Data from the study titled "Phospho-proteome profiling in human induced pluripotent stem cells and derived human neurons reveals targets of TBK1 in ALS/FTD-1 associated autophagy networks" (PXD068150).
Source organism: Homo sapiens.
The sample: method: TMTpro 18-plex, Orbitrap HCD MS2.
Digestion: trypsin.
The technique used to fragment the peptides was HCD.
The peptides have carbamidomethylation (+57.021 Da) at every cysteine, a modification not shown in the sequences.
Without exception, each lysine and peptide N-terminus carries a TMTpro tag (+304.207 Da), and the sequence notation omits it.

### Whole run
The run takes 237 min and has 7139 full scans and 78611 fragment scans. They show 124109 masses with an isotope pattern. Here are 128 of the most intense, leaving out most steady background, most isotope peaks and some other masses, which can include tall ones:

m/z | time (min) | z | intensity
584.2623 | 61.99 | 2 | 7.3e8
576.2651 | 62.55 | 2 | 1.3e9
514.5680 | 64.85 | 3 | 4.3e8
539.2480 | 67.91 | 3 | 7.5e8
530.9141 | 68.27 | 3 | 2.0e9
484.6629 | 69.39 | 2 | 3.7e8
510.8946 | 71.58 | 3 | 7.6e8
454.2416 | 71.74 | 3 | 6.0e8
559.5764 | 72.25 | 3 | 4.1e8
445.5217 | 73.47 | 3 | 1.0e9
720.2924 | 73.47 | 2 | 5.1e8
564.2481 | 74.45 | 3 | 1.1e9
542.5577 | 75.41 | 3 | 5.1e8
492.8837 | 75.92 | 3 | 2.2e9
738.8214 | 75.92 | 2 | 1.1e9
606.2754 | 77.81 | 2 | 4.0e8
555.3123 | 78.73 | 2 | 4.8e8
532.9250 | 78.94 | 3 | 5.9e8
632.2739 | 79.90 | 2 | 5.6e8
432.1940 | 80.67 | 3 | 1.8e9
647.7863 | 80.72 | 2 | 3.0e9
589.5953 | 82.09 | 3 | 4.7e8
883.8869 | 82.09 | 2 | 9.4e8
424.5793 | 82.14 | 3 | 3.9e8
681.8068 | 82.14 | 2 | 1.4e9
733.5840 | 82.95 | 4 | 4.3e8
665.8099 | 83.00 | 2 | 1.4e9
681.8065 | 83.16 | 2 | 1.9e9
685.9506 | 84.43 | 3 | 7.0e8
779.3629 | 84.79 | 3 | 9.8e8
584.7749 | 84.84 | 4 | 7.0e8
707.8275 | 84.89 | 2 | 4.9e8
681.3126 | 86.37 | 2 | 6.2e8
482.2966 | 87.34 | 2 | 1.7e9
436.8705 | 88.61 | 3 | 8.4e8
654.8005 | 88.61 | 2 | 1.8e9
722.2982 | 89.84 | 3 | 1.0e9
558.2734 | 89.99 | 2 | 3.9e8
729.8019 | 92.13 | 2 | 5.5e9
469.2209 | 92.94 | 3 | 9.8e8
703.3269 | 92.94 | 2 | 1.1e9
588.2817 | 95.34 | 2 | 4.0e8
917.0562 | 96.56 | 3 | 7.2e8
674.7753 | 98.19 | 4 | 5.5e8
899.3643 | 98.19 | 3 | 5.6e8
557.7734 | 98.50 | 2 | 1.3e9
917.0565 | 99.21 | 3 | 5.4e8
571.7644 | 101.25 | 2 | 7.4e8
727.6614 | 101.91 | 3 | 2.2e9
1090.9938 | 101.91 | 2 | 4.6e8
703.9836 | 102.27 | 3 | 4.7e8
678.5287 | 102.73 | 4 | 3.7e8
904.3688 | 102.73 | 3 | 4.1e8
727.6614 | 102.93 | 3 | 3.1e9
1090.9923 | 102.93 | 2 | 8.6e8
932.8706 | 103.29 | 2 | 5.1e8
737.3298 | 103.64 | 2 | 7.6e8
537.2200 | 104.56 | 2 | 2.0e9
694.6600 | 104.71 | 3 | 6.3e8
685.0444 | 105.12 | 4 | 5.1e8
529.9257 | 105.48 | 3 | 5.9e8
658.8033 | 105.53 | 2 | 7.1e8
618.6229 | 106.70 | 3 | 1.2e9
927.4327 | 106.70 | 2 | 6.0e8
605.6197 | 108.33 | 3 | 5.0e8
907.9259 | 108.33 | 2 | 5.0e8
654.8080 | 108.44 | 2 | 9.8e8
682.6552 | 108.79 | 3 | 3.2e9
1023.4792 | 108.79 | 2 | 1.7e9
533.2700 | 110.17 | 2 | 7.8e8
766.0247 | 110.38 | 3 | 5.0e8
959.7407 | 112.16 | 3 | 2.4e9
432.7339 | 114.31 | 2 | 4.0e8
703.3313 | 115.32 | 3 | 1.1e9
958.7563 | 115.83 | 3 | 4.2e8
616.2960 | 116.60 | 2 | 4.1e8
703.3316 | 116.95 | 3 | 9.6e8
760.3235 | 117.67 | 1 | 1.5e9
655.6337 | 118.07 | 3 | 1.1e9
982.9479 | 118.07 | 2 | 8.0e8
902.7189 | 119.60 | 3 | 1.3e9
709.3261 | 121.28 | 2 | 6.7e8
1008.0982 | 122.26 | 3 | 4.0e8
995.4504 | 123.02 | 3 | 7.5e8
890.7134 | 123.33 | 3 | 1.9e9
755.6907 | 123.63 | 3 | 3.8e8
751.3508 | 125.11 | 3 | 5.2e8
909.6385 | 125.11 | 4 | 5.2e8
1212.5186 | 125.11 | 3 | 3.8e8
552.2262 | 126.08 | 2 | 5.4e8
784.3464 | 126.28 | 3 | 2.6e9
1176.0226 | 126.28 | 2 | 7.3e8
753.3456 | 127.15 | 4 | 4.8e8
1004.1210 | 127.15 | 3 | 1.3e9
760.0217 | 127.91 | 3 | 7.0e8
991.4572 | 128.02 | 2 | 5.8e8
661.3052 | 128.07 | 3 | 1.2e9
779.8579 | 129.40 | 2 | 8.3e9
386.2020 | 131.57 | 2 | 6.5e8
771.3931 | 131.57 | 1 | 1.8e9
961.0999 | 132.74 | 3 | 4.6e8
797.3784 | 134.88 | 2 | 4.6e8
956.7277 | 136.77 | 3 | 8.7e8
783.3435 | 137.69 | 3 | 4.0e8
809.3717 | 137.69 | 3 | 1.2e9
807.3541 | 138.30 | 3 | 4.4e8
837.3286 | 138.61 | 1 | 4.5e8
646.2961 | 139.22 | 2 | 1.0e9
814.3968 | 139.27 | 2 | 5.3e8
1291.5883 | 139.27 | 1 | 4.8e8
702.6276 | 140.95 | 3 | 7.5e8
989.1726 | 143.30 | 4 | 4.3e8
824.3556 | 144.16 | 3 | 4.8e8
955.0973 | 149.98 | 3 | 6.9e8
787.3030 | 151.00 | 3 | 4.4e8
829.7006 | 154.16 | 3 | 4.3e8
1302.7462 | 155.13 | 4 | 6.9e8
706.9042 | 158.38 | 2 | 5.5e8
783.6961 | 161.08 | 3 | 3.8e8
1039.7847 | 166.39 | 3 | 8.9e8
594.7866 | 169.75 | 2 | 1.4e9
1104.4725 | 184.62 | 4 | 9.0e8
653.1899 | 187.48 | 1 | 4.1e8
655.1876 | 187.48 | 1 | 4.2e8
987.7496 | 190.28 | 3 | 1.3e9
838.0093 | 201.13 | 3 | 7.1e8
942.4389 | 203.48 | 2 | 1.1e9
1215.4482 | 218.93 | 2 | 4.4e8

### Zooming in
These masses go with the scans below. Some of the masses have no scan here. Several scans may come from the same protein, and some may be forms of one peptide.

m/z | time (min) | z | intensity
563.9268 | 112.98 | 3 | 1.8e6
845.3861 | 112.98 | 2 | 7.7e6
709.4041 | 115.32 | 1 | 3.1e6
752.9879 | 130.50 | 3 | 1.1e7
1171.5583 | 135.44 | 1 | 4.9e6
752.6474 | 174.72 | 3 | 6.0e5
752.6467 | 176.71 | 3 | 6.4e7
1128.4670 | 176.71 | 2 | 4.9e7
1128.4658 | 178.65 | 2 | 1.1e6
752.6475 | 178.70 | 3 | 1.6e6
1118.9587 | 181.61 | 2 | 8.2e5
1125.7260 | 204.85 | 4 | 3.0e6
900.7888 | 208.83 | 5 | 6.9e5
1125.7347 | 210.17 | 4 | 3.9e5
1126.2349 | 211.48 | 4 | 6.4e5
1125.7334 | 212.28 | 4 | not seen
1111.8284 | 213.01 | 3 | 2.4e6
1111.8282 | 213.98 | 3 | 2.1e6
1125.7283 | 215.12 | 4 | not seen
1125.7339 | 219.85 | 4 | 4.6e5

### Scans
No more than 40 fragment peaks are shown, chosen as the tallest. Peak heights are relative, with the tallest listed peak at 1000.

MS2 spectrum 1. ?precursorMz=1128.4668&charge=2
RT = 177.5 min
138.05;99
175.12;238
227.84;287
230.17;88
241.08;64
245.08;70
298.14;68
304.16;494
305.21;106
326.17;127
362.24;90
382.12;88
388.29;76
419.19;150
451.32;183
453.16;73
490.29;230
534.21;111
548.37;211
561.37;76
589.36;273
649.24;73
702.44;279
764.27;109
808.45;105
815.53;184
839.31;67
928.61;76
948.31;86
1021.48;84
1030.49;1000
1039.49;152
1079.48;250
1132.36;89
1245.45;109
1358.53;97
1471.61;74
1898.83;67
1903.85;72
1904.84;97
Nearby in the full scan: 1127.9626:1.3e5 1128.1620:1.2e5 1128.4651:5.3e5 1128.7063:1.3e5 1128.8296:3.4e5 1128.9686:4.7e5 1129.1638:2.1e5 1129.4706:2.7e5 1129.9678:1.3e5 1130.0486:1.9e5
Plausible peptides: {"GQVIIIS[Phospho]DS[Phospho]DDDDDER": "very strong, 99%"}
Source protein: Probable helicase senataxin (SETX, Q7Z333)
Annotation: y1 175.12 | int. DE 245.08 | y2 304.16 | tag ion 305.21 | b1 362.24 | y3 419.19 | b2 490.29 | y4 534.21 | a3 561.37 | b3 589.36 | y5 649.24 | b4 702.44 | y6 764.27 | b5 815.53 | b6 928.61 | y8-H3PO4 948.31 | precursor-H3PO4++ 1079.48

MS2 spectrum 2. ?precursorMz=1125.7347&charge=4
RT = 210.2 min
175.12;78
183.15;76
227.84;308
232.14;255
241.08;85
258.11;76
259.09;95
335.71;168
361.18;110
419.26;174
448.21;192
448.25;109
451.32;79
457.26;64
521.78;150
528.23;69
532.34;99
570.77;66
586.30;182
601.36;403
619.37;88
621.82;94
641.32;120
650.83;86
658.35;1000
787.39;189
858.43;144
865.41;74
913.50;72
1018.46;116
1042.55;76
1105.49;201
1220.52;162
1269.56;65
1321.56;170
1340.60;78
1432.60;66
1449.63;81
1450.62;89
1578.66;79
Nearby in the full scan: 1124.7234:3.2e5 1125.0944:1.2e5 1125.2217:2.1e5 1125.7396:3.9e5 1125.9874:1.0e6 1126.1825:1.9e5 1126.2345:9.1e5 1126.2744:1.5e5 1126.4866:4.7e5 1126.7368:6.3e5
Plausible peptides: {"NLS[Phospho]PSQEEAGLEDGVSGEIS[Phospho]DTELEQTDSCAEPLSEGR": "very weak, 30%", "NLS[Phospho]PSQEEAGLEDGVS[Phospho]GEISDTELEQTDSCAEPLSEGR": "very weak, 30%", "NLS[Phospho]PSQEEAGLEDGVSGEISDT[Phospho]ELEQTDSCAEPLSEGR": "very weak, 15%", "NLSPS[Phospho]QEEAGLEDGVSGEIS[Phospho]DTELEQTDSCAEPLSEGR": "very weak, 10%"}
Source protein: Poly(A)-specific ribonuclease PARN (PARN, O95453)
Annotation (best match): y1 175.12 | y2 232.14 | int. EE-H2O 241.08 | int. QE 258.11 | int. EE 259.09 | y3 361.18 | b1 419.26 | y4 448.21 | b2 532.34 | b3-H3PO4 601.36 | y6-NH3 641.32 | y6 658.35 | y7 787.39 | y8 858.43 | b5-H2O 865.41 | b6-H3PO4 913.50 | y9 1018.46 | b7-H3PO4 1042.55 | y10 1105.49 | y11 1220.52 | b8 1269.56 | y12 1321.56 | b9 1340.60 | y13-NH3 1432.60 | y13 1449.63 | y13 iso1 1450.62 | y14 1578.66

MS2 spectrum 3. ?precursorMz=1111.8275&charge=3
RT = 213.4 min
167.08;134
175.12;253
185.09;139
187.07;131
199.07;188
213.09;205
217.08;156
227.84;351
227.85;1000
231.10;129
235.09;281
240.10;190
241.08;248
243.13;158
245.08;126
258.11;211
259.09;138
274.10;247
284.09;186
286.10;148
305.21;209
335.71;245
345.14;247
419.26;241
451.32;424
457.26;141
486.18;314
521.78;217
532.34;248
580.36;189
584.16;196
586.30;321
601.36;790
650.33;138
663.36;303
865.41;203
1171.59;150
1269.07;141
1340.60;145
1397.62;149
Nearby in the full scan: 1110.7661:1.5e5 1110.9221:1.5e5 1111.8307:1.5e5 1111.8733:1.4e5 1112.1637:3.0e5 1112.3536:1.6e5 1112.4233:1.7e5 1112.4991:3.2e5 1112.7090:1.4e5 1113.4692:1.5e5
Plausible peptides: {"NLS[Phospho]PSQEEAGLEDGVSGEISDTELEQTD": "strong, 90%"}
Source protein: Poly(A)-specific ribonuclease PARN (PARN, O95453)
Annotation: y2-H2O 217.08 | y2 235.09 | int. EAG-H2O 240.10 | int. EAG 258.11 | int. SGE 274.10 | tag ion 305.21 | y3-H2O 345.14 | b1 419.26 | b2 532.34 | b3-H3PO4 601.36 | b5-H2O 865.41 | b8-H3PO4 1171.59 | b9 1340.60 | b10 1397.62

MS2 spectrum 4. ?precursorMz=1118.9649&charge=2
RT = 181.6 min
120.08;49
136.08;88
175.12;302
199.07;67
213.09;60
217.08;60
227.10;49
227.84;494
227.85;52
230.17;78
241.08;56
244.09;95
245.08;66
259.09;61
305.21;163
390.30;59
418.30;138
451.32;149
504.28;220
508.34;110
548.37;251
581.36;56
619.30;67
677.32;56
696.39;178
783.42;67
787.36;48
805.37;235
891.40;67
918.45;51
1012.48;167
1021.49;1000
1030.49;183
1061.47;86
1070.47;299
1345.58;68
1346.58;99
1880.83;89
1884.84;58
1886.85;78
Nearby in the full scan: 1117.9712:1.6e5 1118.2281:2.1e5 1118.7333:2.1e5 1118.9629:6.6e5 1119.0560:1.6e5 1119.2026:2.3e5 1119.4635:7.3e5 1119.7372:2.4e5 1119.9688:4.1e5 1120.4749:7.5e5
Plausible peptides: {"LYDSVS[Phospho]S[Phospho]TDGEDSLER": "weak, 50%", "LYDSVS[Phospho]ST[Phospho]DGEDSLER": "very weak, 25%", "LYDSVSS[Phospho]T[Phospho]DGEDSLER": "very weak, 20%"}
Source protein: Neurabin-1 (PPP1R9A, Q9ULJ8)
Annotation (best match): imm Y 136.08 | y1 175.12 | tag ion 305.21 | a1 390.30 | b1 418.30 | y4 504.28 | b2 581.36 | y5 619.30 | b3 696.39 | b4 783.42 | y7-H2O 787.36 | y7 805.37

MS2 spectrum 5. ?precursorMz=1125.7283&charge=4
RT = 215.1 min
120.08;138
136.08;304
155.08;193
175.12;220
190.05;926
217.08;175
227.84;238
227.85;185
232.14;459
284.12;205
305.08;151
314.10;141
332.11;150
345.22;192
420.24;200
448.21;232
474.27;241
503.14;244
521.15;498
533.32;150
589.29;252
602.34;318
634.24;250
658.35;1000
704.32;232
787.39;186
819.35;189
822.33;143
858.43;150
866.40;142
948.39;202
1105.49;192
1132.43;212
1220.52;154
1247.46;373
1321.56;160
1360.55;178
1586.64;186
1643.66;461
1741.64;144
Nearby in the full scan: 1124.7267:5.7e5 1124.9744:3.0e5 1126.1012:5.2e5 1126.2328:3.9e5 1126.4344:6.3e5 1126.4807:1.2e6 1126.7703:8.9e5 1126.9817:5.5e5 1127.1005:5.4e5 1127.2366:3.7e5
Plausible peptides: {"NLSPS[Phospho]QEEAGLEDGVS[Phospho]GEISDTELEQTDSCAEPLSEGR": "very weak, 10%", "NLSPS[Phospho]QEEAGLEDGVSGEIS[Phospho]DTELEQTDSCAEPLSEGR": "very weak, 10%", "NLS[Phospho]PSQEEAGLEDGVS[Phospho]GEISDTELEQTDSCAEPLSEGR": "very weak, 5%", "NLS[Phospho]PSQEEAGLEDGVSGEIS[Phospho]DTELEQTDSCAEPLSEGR": "very weak, 5%"}
Source protein: Poly(A)-specific ribonuclease PARN (PARN, O95453), if the peptide is right
Annotation (best match): y1 175.12 | y2 232.14 | y4 448.21 | b3-NH3 602.34 | y6 658.35 | y7 787.39 | y8 858.43 | b5-NH3 866.40 | y10 1105.49 | y11 1220.52 | y12 1321.56

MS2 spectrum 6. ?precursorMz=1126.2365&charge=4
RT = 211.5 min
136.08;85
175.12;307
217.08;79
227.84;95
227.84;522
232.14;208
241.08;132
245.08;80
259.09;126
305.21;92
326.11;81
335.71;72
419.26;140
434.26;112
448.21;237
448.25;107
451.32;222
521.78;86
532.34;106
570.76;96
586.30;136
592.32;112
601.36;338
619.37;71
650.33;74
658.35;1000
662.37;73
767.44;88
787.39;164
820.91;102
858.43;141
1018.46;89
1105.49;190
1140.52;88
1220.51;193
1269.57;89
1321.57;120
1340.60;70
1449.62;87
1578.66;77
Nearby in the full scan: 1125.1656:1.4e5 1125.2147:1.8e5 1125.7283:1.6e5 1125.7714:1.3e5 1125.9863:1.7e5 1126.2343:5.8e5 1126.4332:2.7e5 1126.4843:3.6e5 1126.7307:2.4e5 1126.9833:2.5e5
Plausible peptides: {"NLSPS[Phospho]QEEAGLEDGVSGEIS[Phospho]DTELEQTDSCAEPLSEGR selected as M+2": "very weak, 20%", "NLSPS[Phospho]QEEAGLEDGVS[Phospho]GEISDTELEQTDSCAEPLSEGR selected as M+2": "very weak, 20%", "NLS[Phospho]PSQEEAGLEDGVSGEIS[Phospho]DTELEQTDSCAEPLSEGR selected as M+2": "very weak, 15%", "NLS[Phospho]PSQEEAGLEDGVS[Phospho]GEISDTELEQTDSCAEPLSEGR selected as M+2": "very weak, 15%"}
Source protein: Poly(A)-specific ribonuclease PARN (PARN, O95453), if the peptide is right
Annotation (best match): y1 175.12 | int. DT 217.08 | y2 232.14 | int. EE-H2O 241.08 | int. ED 245.08 | int. EE 259.09 | tag ion 305.21 | b1 419.26 | y4 448.21 | b2 532.34 | b3-H2O 601.36 | b3 619.37 | y6 658.35 | y7 787.39 | y8 858.43 | y9 1018.46 | y10 1105.49 | b7 1140.52 | y11 1220.51 | b8 1269.57 | y12 1321.57 | b9 1340.60 | y13 1449.62 | y14 1578.66

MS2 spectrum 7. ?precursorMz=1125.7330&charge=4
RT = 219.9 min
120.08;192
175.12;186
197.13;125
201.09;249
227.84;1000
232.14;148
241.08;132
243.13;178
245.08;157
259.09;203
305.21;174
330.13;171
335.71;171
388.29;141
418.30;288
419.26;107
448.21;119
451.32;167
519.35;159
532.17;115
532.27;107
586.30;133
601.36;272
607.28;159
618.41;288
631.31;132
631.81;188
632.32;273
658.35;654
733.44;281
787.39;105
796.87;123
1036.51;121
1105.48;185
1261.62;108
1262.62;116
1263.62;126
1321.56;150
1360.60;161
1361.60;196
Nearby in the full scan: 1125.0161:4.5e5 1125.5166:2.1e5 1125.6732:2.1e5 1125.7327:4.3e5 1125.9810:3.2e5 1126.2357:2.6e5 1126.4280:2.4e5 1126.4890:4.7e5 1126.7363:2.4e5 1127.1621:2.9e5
Plausible peptides: {"NLS[Phospho]PSQEEAGLEDGVSGEIS[Phospho]DTELEQTDSCAEPLSEGR": "very weak, 20%", "NLS[Phospho]PSQEEAGLEDGVS[Phospho]GEISDTELEQTDSCAEPLSEGR": "very weak, 20%", "NLS[Phospho]PSQEEAGLEDGVSGEISDT[Phospho]ELEQTDSCAEPLSEGR": "very weak, 10%"}
Source protein: Poly(A)-specific ribonuclease PARN (PARN, O95453), if the peptide is right
Annotation (best match): y1 175.12 | y2 232.14 | tag ion 305.21 | int. EEA 330.13 | b1 419.26 | y4 448.21 | b3-H3PO4 601.36 | y6 658.35 | y7 787.39 | y10 1105.48 | y12 1321.56

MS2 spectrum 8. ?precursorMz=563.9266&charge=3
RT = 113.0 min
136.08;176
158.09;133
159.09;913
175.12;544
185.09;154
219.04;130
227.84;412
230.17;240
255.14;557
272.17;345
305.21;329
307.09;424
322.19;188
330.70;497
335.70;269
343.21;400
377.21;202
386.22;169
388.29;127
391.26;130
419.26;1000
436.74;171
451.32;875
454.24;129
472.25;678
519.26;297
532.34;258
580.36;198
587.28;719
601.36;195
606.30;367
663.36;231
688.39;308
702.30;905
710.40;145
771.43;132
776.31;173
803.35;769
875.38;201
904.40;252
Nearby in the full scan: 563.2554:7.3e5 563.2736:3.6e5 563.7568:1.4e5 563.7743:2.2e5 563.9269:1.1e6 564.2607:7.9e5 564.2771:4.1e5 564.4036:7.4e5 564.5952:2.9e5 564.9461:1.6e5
Plausible peptides: {"NLS[Phospho]STTDDEAPR": "moderate, 75%", "NLSS[Phospho]TTDDEAPR": "very weak, 20%"}
Source protein: Ladinin-1 (LAD1, O00515)
Annotation (best match): y1-NH3 158.09 | y1 175.12 | y2-NH3 255.14 | y2 272.17 | tag ion 305.21 | y3 343.21 | a1 391.26 | b1 419.26 | y4-H2O 454.24 | y4 472.25 | b2 532.34 | y5 587.28 | b3-H3PO4 601.36 | b4-H3PO4 688.39 | y6 702.30 | y7 803.35 | y8 904.40

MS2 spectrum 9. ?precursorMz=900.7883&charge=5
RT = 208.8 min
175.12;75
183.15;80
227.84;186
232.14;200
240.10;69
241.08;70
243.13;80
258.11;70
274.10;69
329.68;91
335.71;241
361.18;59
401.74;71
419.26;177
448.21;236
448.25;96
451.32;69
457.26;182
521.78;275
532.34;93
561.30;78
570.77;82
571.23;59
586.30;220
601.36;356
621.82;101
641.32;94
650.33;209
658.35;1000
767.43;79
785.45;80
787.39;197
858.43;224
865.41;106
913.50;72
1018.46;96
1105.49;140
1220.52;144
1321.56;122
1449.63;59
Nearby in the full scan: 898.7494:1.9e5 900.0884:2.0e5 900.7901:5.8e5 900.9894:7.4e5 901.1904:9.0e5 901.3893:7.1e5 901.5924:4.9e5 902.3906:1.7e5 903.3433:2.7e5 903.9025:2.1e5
Plausible peptides: {"NLS[Phospho]PSQEEAGLEDGVSGEIS[Phospho]DTELEQTDSCAEPLSEGR": "very weak, 35%", "NLS[Phospho]PSQEEAGLEDGVS[Phospho]GEISDTELEQTDSCAEPLSEGR": "very weak, 35%", "NLS[Phospho]PSQEEAGLEDGVSGEISDT[Phospho]ELEQTDSCAEPLSEGR": "very weak, 20%"}
Source protein: Poly(A)-specific ribonuclease PARN (PARN, O95453)
Annotation (best match): y1 175.12 | y2 232.14 | int. QE-H2O 240.10 | int. LE 243.13 | int. QE 258.11 | int. SGE 274.10 | y6++ 329.68 | y3 361.18 | b1 419.26 | y4 448.21 | b2 532.34 | y5 561.30 | int. PSQEE 571.23 | b3-H3PO4 601.36 | y6-NH3 641.32 | y6 658.35 | b5-H3PO4 785.45 | y7 787.39 | y8 858.43 | b5-H2O 865.41 | b6-H3PO4 913.50 | y9 1018.46 | y10 1105.49 | y11 1220.52 | y12 1321.56 | y13 1449.63

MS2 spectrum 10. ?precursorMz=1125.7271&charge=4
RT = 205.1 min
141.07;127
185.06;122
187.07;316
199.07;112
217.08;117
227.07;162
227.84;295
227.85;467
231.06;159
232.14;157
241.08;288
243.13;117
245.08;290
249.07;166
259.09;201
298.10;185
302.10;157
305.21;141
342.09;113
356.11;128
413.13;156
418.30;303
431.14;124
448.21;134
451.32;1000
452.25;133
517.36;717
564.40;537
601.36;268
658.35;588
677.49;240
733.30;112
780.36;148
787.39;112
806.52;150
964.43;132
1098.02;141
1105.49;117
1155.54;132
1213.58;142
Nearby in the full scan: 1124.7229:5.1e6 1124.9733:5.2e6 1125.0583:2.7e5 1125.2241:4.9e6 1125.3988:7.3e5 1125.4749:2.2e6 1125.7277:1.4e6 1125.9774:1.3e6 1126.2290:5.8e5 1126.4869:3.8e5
Plausible peptides: {"NLS[Phospho]PSQEEAGLEDGVS[Phospho]GEISDTELEQTDSCAEPLSEGR": "very weak, 15%", "NLS[Phospho]PSQEEAGLEDGVSGEIS[Phospho]DTELEQTDSCAEPLSEGR": "very weak, 15%", "NLS[Phospho]PSQEEAGLEDGVSGEISDTELEQT[Phospho]DSCAEPLSEGR": "very weak, 10%", "NLS[Phospho]PS[Phospho]QEEAGLEDGVSGEISDTELEQTDSCAEPLSEGR": "very weak, 10%"}
Source protein: Poly(A)-specific ribonuclease PARN (PARN, O95453), if the peptide is right
Annotation (best match): y2 232.14 | tag ion 305.21 | y4 448.21 | b3-H3PO4 601.36 | y6 658.35 | y7 787.39 | y10 1105.49

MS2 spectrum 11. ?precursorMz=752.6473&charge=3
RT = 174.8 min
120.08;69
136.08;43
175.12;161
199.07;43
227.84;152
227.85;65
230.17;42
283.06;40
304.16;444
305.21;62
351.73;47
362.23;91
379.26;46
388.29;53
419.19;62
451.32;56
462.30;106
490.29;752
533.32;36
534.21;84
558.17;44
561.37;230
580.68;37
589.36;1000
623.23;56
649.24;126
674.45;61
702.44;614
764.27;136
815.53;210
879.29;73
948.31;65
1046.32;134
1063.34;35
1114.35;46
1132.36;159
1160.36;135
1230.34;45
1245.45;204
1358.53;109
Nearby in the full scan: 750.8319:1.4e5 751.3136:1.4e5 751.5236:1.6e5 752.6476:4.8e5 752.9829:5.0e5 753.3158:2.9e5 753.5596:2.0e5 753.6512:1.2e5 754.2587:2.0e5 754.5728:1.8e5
Same neutral mass as scan 1, in a different charge state, but 3 min earlier. The peaks in common include scan 1's b4, b5, y1, y2, y3, y4, y5 and y6.
Plausible peptides: {"GQVIIIS[Phospho]DS[Phospho]DDDDDER": "very strong, 99%"}
Source protein: Probable helicase senataxin (SETX, Q7Z333)
Annotation: y1 175.12 | y2 304.16 | tag ion 305.21 | b1 362.23 | y3 419.19 | a2 462.30 | b2 490.29 | y4 534.21 | a3 561.37 | b3 589.36 | y5 649.24 | a4 674.45 | b4 702.44 | y6 764.27 | b5 815.53 | y7 879.29 | y8-H3PO4 948.31 | y9-H3PO4 1063.34 | y10-H3PO4 1230.34

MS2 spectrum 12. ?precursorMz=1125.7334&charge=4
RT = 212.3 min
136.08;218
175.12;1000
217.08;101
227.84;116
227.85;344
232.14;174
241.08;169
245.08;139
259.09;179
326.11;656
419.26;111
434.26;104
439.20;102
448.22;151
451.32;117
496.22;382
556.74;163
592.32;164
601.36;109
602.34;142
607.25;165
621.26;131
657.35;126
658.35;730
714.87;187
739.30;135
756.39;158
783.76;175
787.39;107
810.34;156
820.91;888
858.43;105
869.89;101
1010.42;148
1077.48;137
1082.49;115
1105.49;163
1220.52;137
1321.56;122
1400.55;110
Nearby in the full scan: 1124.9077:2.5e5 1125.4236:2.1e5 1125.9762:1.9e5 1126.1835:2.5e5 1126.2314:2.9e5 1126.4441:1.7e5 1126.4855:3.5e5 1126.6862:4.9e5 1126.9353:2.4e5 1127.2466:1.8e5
Plausible peptides: {"NLS[Phospho]PS[Phospho]QEEAGLEDGVSGEISDTELEQTDSCAEPLSEGR": "very weak, 35%", "NLS[Phospho]PSQEEAGLEDGVS[Phospho]GEISDTELEQTDSCAEPLSEGR": "very weak, 10%", "NLS[Phospho]PSQEEAGLEDGVSGEIS[Phospho]DTELEQTDSCAEPLSEGR": "very weak, 10%", "NLSPS[Phospho]QEEAGLEDGVS[Phospho]GEISDTELEQTDSCAEPLSEGR": "very weak, 5%"}
Source protein: Poly(A)-specific ribonuclease PARN (PARN, O95453), if the peptide is right
Annotation (best match): y1 175.12 | y2 232.14 | b1 419.26 | y4 448.22 | b3-H3PO4 601.36 | y6 658.35 | y7 787.39 | y8 858.43 | y18-NH3++ 1010.42 | y10 1105.49 | y11 1220.52 | y12 1321.56

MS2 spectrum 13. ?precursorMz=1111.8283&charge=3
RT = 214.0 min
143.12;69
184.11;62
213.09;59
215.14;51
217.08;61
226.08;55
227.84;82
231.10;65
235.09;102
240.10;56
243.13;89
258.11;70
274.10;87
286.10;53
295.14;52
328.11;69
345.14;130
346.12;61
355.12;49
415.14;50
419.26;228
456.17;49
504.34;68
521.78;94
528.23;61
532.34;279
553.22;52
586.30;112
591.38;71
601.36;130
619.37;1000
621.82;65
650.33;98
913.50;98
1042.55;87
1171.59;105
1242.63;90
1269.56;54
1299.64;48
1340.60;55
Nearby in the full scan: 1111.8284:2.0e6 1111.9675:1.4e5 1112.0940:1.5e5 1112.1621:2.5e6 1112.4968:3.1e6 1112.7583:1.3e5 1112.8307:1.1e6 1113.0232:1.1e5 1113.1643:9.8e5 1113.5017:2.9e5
The same precursor as scan 3. A modification may sit on another residue here, which would move the fragments between the two sites. The peaks in common include that scan's b1, b2, b9 and y2.
Plausible peptides: {"NLSPS[Phospho]QEEAGLEDGVSGEISDTELEQTD": "moderate, 80%", "NLS[Phospho]PSQEEAGLEDGVSGEISDTELEQTD": "very weak, 5%"}
Source protein: Poly(A)-specific ribonuclease PARN (PARN, O95453)
Annotation (best match): int. TE-H2O 213.09 | int. LE-CO 215.14 | y2-H2O 217.08 | int. TE 231.10 | y2 235.09 | int. QE-H2O 240.10 | int. LE 243.13 | int. QE 258.11 | int. SGE 274.10 | y3-H2O 345.14 | y3-NH3 346.12 | b1 419.26 | a2 504.34 | b2 532.34 | a3 591.38 | b3-H2O 601.36 | b3 619.37 | b6-H3PO4 913.50 | b7-H3PO4 1042.55 | b8-H3PO4 1171.59 | b9-H3PO4 1242.63 | b8 1269.56 | b10-H3PO4 1299.64 | b9 1340.60

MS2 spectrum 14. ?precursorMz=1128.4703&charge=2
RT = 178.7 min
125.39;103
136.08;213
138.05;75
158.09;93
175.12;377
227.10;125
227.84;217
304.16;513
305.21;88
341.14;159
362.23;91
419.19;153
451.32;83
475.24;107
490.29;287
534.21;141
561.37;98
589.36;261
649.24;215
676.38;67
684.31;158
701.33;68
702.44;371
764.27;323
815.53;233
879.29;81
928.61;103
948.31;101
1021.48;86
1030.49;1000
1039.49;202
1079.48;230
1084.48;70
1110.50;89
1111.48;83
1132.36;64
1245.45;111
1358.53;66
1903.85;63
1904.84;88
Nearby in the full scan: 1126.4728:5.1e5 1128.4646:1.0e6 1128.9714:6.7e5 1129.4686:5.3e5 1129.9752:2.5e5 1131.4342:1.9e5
The same neutral mass as scan 11, in a different charge state, but 4 min later. Shared peaks include scan 11's b5, y1, y2, y3, y4, y5, y6 and y7.
Plausible peptides: {"GQVIIIS[Phospho]DS[Phospho]DDDDDER": "very strong, 99%"}
Source protein: Probable helicase senataxin (SETX, Q7Z333)
Annotation: y1-NH3 158.09 | y1 175.12 | y2 304.16 | tag ion 305.21 | b1 362.23 | y3 419.19 | b2 490.29 | y4 534.21 | a3 561.37 | b3 589.36 | y5 649.24 | b4 702.44 | y6 764.27 | b5 815.53 | y7 879.29 | b6 928.61 | y8-H3PO4 948.31 | precursor-H3PO4++ 1079.48

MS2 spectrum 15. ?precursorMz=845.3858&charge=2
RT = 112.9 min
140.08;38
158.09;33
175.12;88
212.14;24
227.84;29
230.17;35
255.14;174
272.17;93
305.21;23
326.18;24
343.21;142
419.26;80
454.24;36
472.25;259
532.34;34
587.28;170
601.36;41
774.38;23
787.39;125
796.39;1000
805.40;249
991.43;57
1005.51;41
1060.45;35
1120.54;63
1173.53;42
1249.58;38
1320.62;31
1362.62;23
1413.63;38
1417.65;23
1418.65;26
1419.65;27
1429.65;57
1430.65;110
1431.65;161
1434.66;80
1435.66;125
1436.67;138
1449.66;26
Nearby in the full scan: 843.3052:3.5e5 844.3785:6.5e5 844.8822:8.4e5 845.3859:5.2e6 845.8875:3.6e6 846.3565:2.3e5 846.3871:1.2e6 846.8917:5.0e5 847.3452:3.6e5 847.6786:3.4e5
Plausible peptides: {"NLS[Phospho]STTDDEAPR": "very strong, 98%"}
Source protein: Ladinin-1 (LAD1, O00515)
Annotation: y1-NH3 158.09 | y1 175.12 | y2-NH3 255.14 | y2 272.17 | tag ion 305.21 | y3-NH3 326.18 | y3 343.21 | b1 419.26 | y4-H2O 454.24 | y4 472.25 | b2 532.34 | y5 587.28 | b3-H3PO4 601.36 | precursor-H3PO4++ 796.39 | y9 991.43 | b7-H3PO4 1005.51 | y10-H3PO4 1060.45 | b8-H3PO4 1120.54 | y11-H3PO4 1173.53 | b9-H3PO4 1249.58 | b10-H3PO4 1320.62

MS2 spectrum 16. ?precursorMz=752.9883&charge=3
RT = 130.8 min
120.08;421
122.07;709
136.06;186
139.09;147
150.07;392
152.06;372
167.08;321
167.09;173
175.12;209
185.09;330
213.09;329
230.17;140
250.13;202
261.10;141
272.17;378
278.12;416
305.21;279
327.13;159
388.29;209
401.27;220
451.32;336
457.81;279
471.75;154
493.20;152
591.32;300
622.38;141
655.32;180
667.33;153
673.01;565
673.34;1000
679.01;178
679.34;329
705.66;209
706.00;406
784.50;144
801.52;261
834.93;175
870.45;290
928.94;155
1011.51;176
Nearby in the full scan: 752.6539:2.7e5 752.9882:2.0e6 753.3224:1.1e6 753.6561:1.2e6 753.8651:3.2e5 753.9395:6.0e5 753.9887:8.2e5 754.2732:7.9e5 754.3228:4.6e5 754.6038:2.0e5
Plausible peptides: unknown

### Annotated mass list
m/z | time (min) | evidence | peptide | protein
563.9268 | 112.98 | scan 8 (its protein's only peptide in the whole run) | NLS[Phospho]STTDDEAPR (site uncertain) | LAD1 (rests on one peptide)
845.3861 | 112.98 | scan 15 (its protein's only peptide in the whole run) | NLS[Phospho]STTDDEAPR | LAD1 (rests on one peptide)
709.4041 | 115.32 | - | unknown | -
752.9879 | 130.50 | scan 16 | unknown | -
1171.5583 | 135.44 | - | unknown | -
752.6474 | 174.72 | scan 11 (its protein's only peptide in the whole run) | GQVIIIS[Phospho]DS[Phospho]DDDDDER | SETX (rests on one peptide)
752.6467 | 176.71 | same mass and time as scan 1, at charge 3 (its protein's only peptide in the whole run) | GQVIIIS[Phospho]DS[Phospho]DDDDDER | SETX (rests on one peptide)
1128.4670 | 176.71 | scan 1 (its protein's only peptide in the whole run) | GQVIIIS[Phospho]DS[Phospho]DDDDDER | SETX (rests on one peptide)
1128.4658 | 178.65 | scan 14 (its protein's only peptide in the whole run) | GQVIIIS[Phospho]DS[Phospho]DDDDDER | SETX (rests on one peptide)
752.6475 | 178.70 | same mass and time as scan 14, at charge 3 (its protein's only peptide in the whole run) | GQVIIIS[Phospho]DS[Phospho]DDDDDER | SETX (rests on one peptide)
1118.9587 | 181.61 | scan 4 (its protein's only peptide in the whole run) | LYDSVS[Phospho]S[Phospho]TDGEDSLER (site uncertain) | PPP1R9A (rests on one peptide)
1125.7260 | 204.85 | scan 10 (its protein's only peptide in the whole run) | NLS[Phospho]PSQEEAGLEDGVS[Phospho]GEISDTELEQTDSCAEPLSEGR (only a guess) | PARN, if the peptide is right (rests on one peptide)
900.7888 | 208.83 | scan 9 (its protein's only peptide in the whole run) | NLS[Phospho]PSQEEAGLEDGVSGEIS[Phospho]DTELEQTDSCAEPLSEGR (site uncertain) | PARN (rests on one peptide)
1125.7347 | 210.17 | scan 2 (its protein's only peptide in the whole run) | NLS[Phospho]PSQEEAGLEDGVSGEIS[Phospho]DTELEQTDSCAEPLSEGR (site uncertain) | PARN (rests on one peptide)
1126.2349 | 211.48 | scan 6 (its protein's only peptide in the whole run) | NLSPS[Phospho]QEEAGLEDGVSGEIS[Phospho]DTELEQTDSCAEPLSEGR selected as M+2 (only a guess) | PARN, if the peptide is right (rests on one peptide)
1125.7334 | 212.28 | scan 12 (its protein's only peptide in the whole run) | NLS[Phospho]PS[Phospho]QEEAGLEDGVSGEISDTELEQTDSCAEPLSEGR (only a guess) | PARN, if the peptide is right (rests on one peptide)
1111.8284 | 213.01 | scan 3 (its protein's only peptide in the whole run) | NLS[Phospho]PSQEEAGLEDGVSGEISDTELEQTD | PARN (rests on one peptide)
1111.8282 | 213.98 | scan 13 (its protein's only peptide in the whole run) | NLSPS[Phospho]QEEAGLEDGVSGEISDTELEQTD (site uncertain) | PARN (rests on one peptide)
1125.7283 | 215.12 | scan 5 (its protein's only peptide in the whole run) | NLSPS[Phospho]QEEAGLEDGVS[Phospho]GEISDTELEQTDSCAEPLSEGR (only a guess) | PARN, if the peptide is right (rests on one peptide)
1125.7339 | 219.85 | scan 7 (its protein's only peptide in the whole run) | NLS[Phospho]PSQEEAGLEDGVSGEIS[Phospho]DTELEQTDSCAEPLSEGR (only a guess) | PARN, if the peptide is right (rests on one peptide)

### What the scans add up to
- Scans 2, 3, 9 and 13: 2 peptides of Poly(A)-specific ribonuclease PARN (PARN, O95453). These scans cover residues 568-605 of its 639 residues. Scans 5, 6, 7, 10 and 12 may belong here too.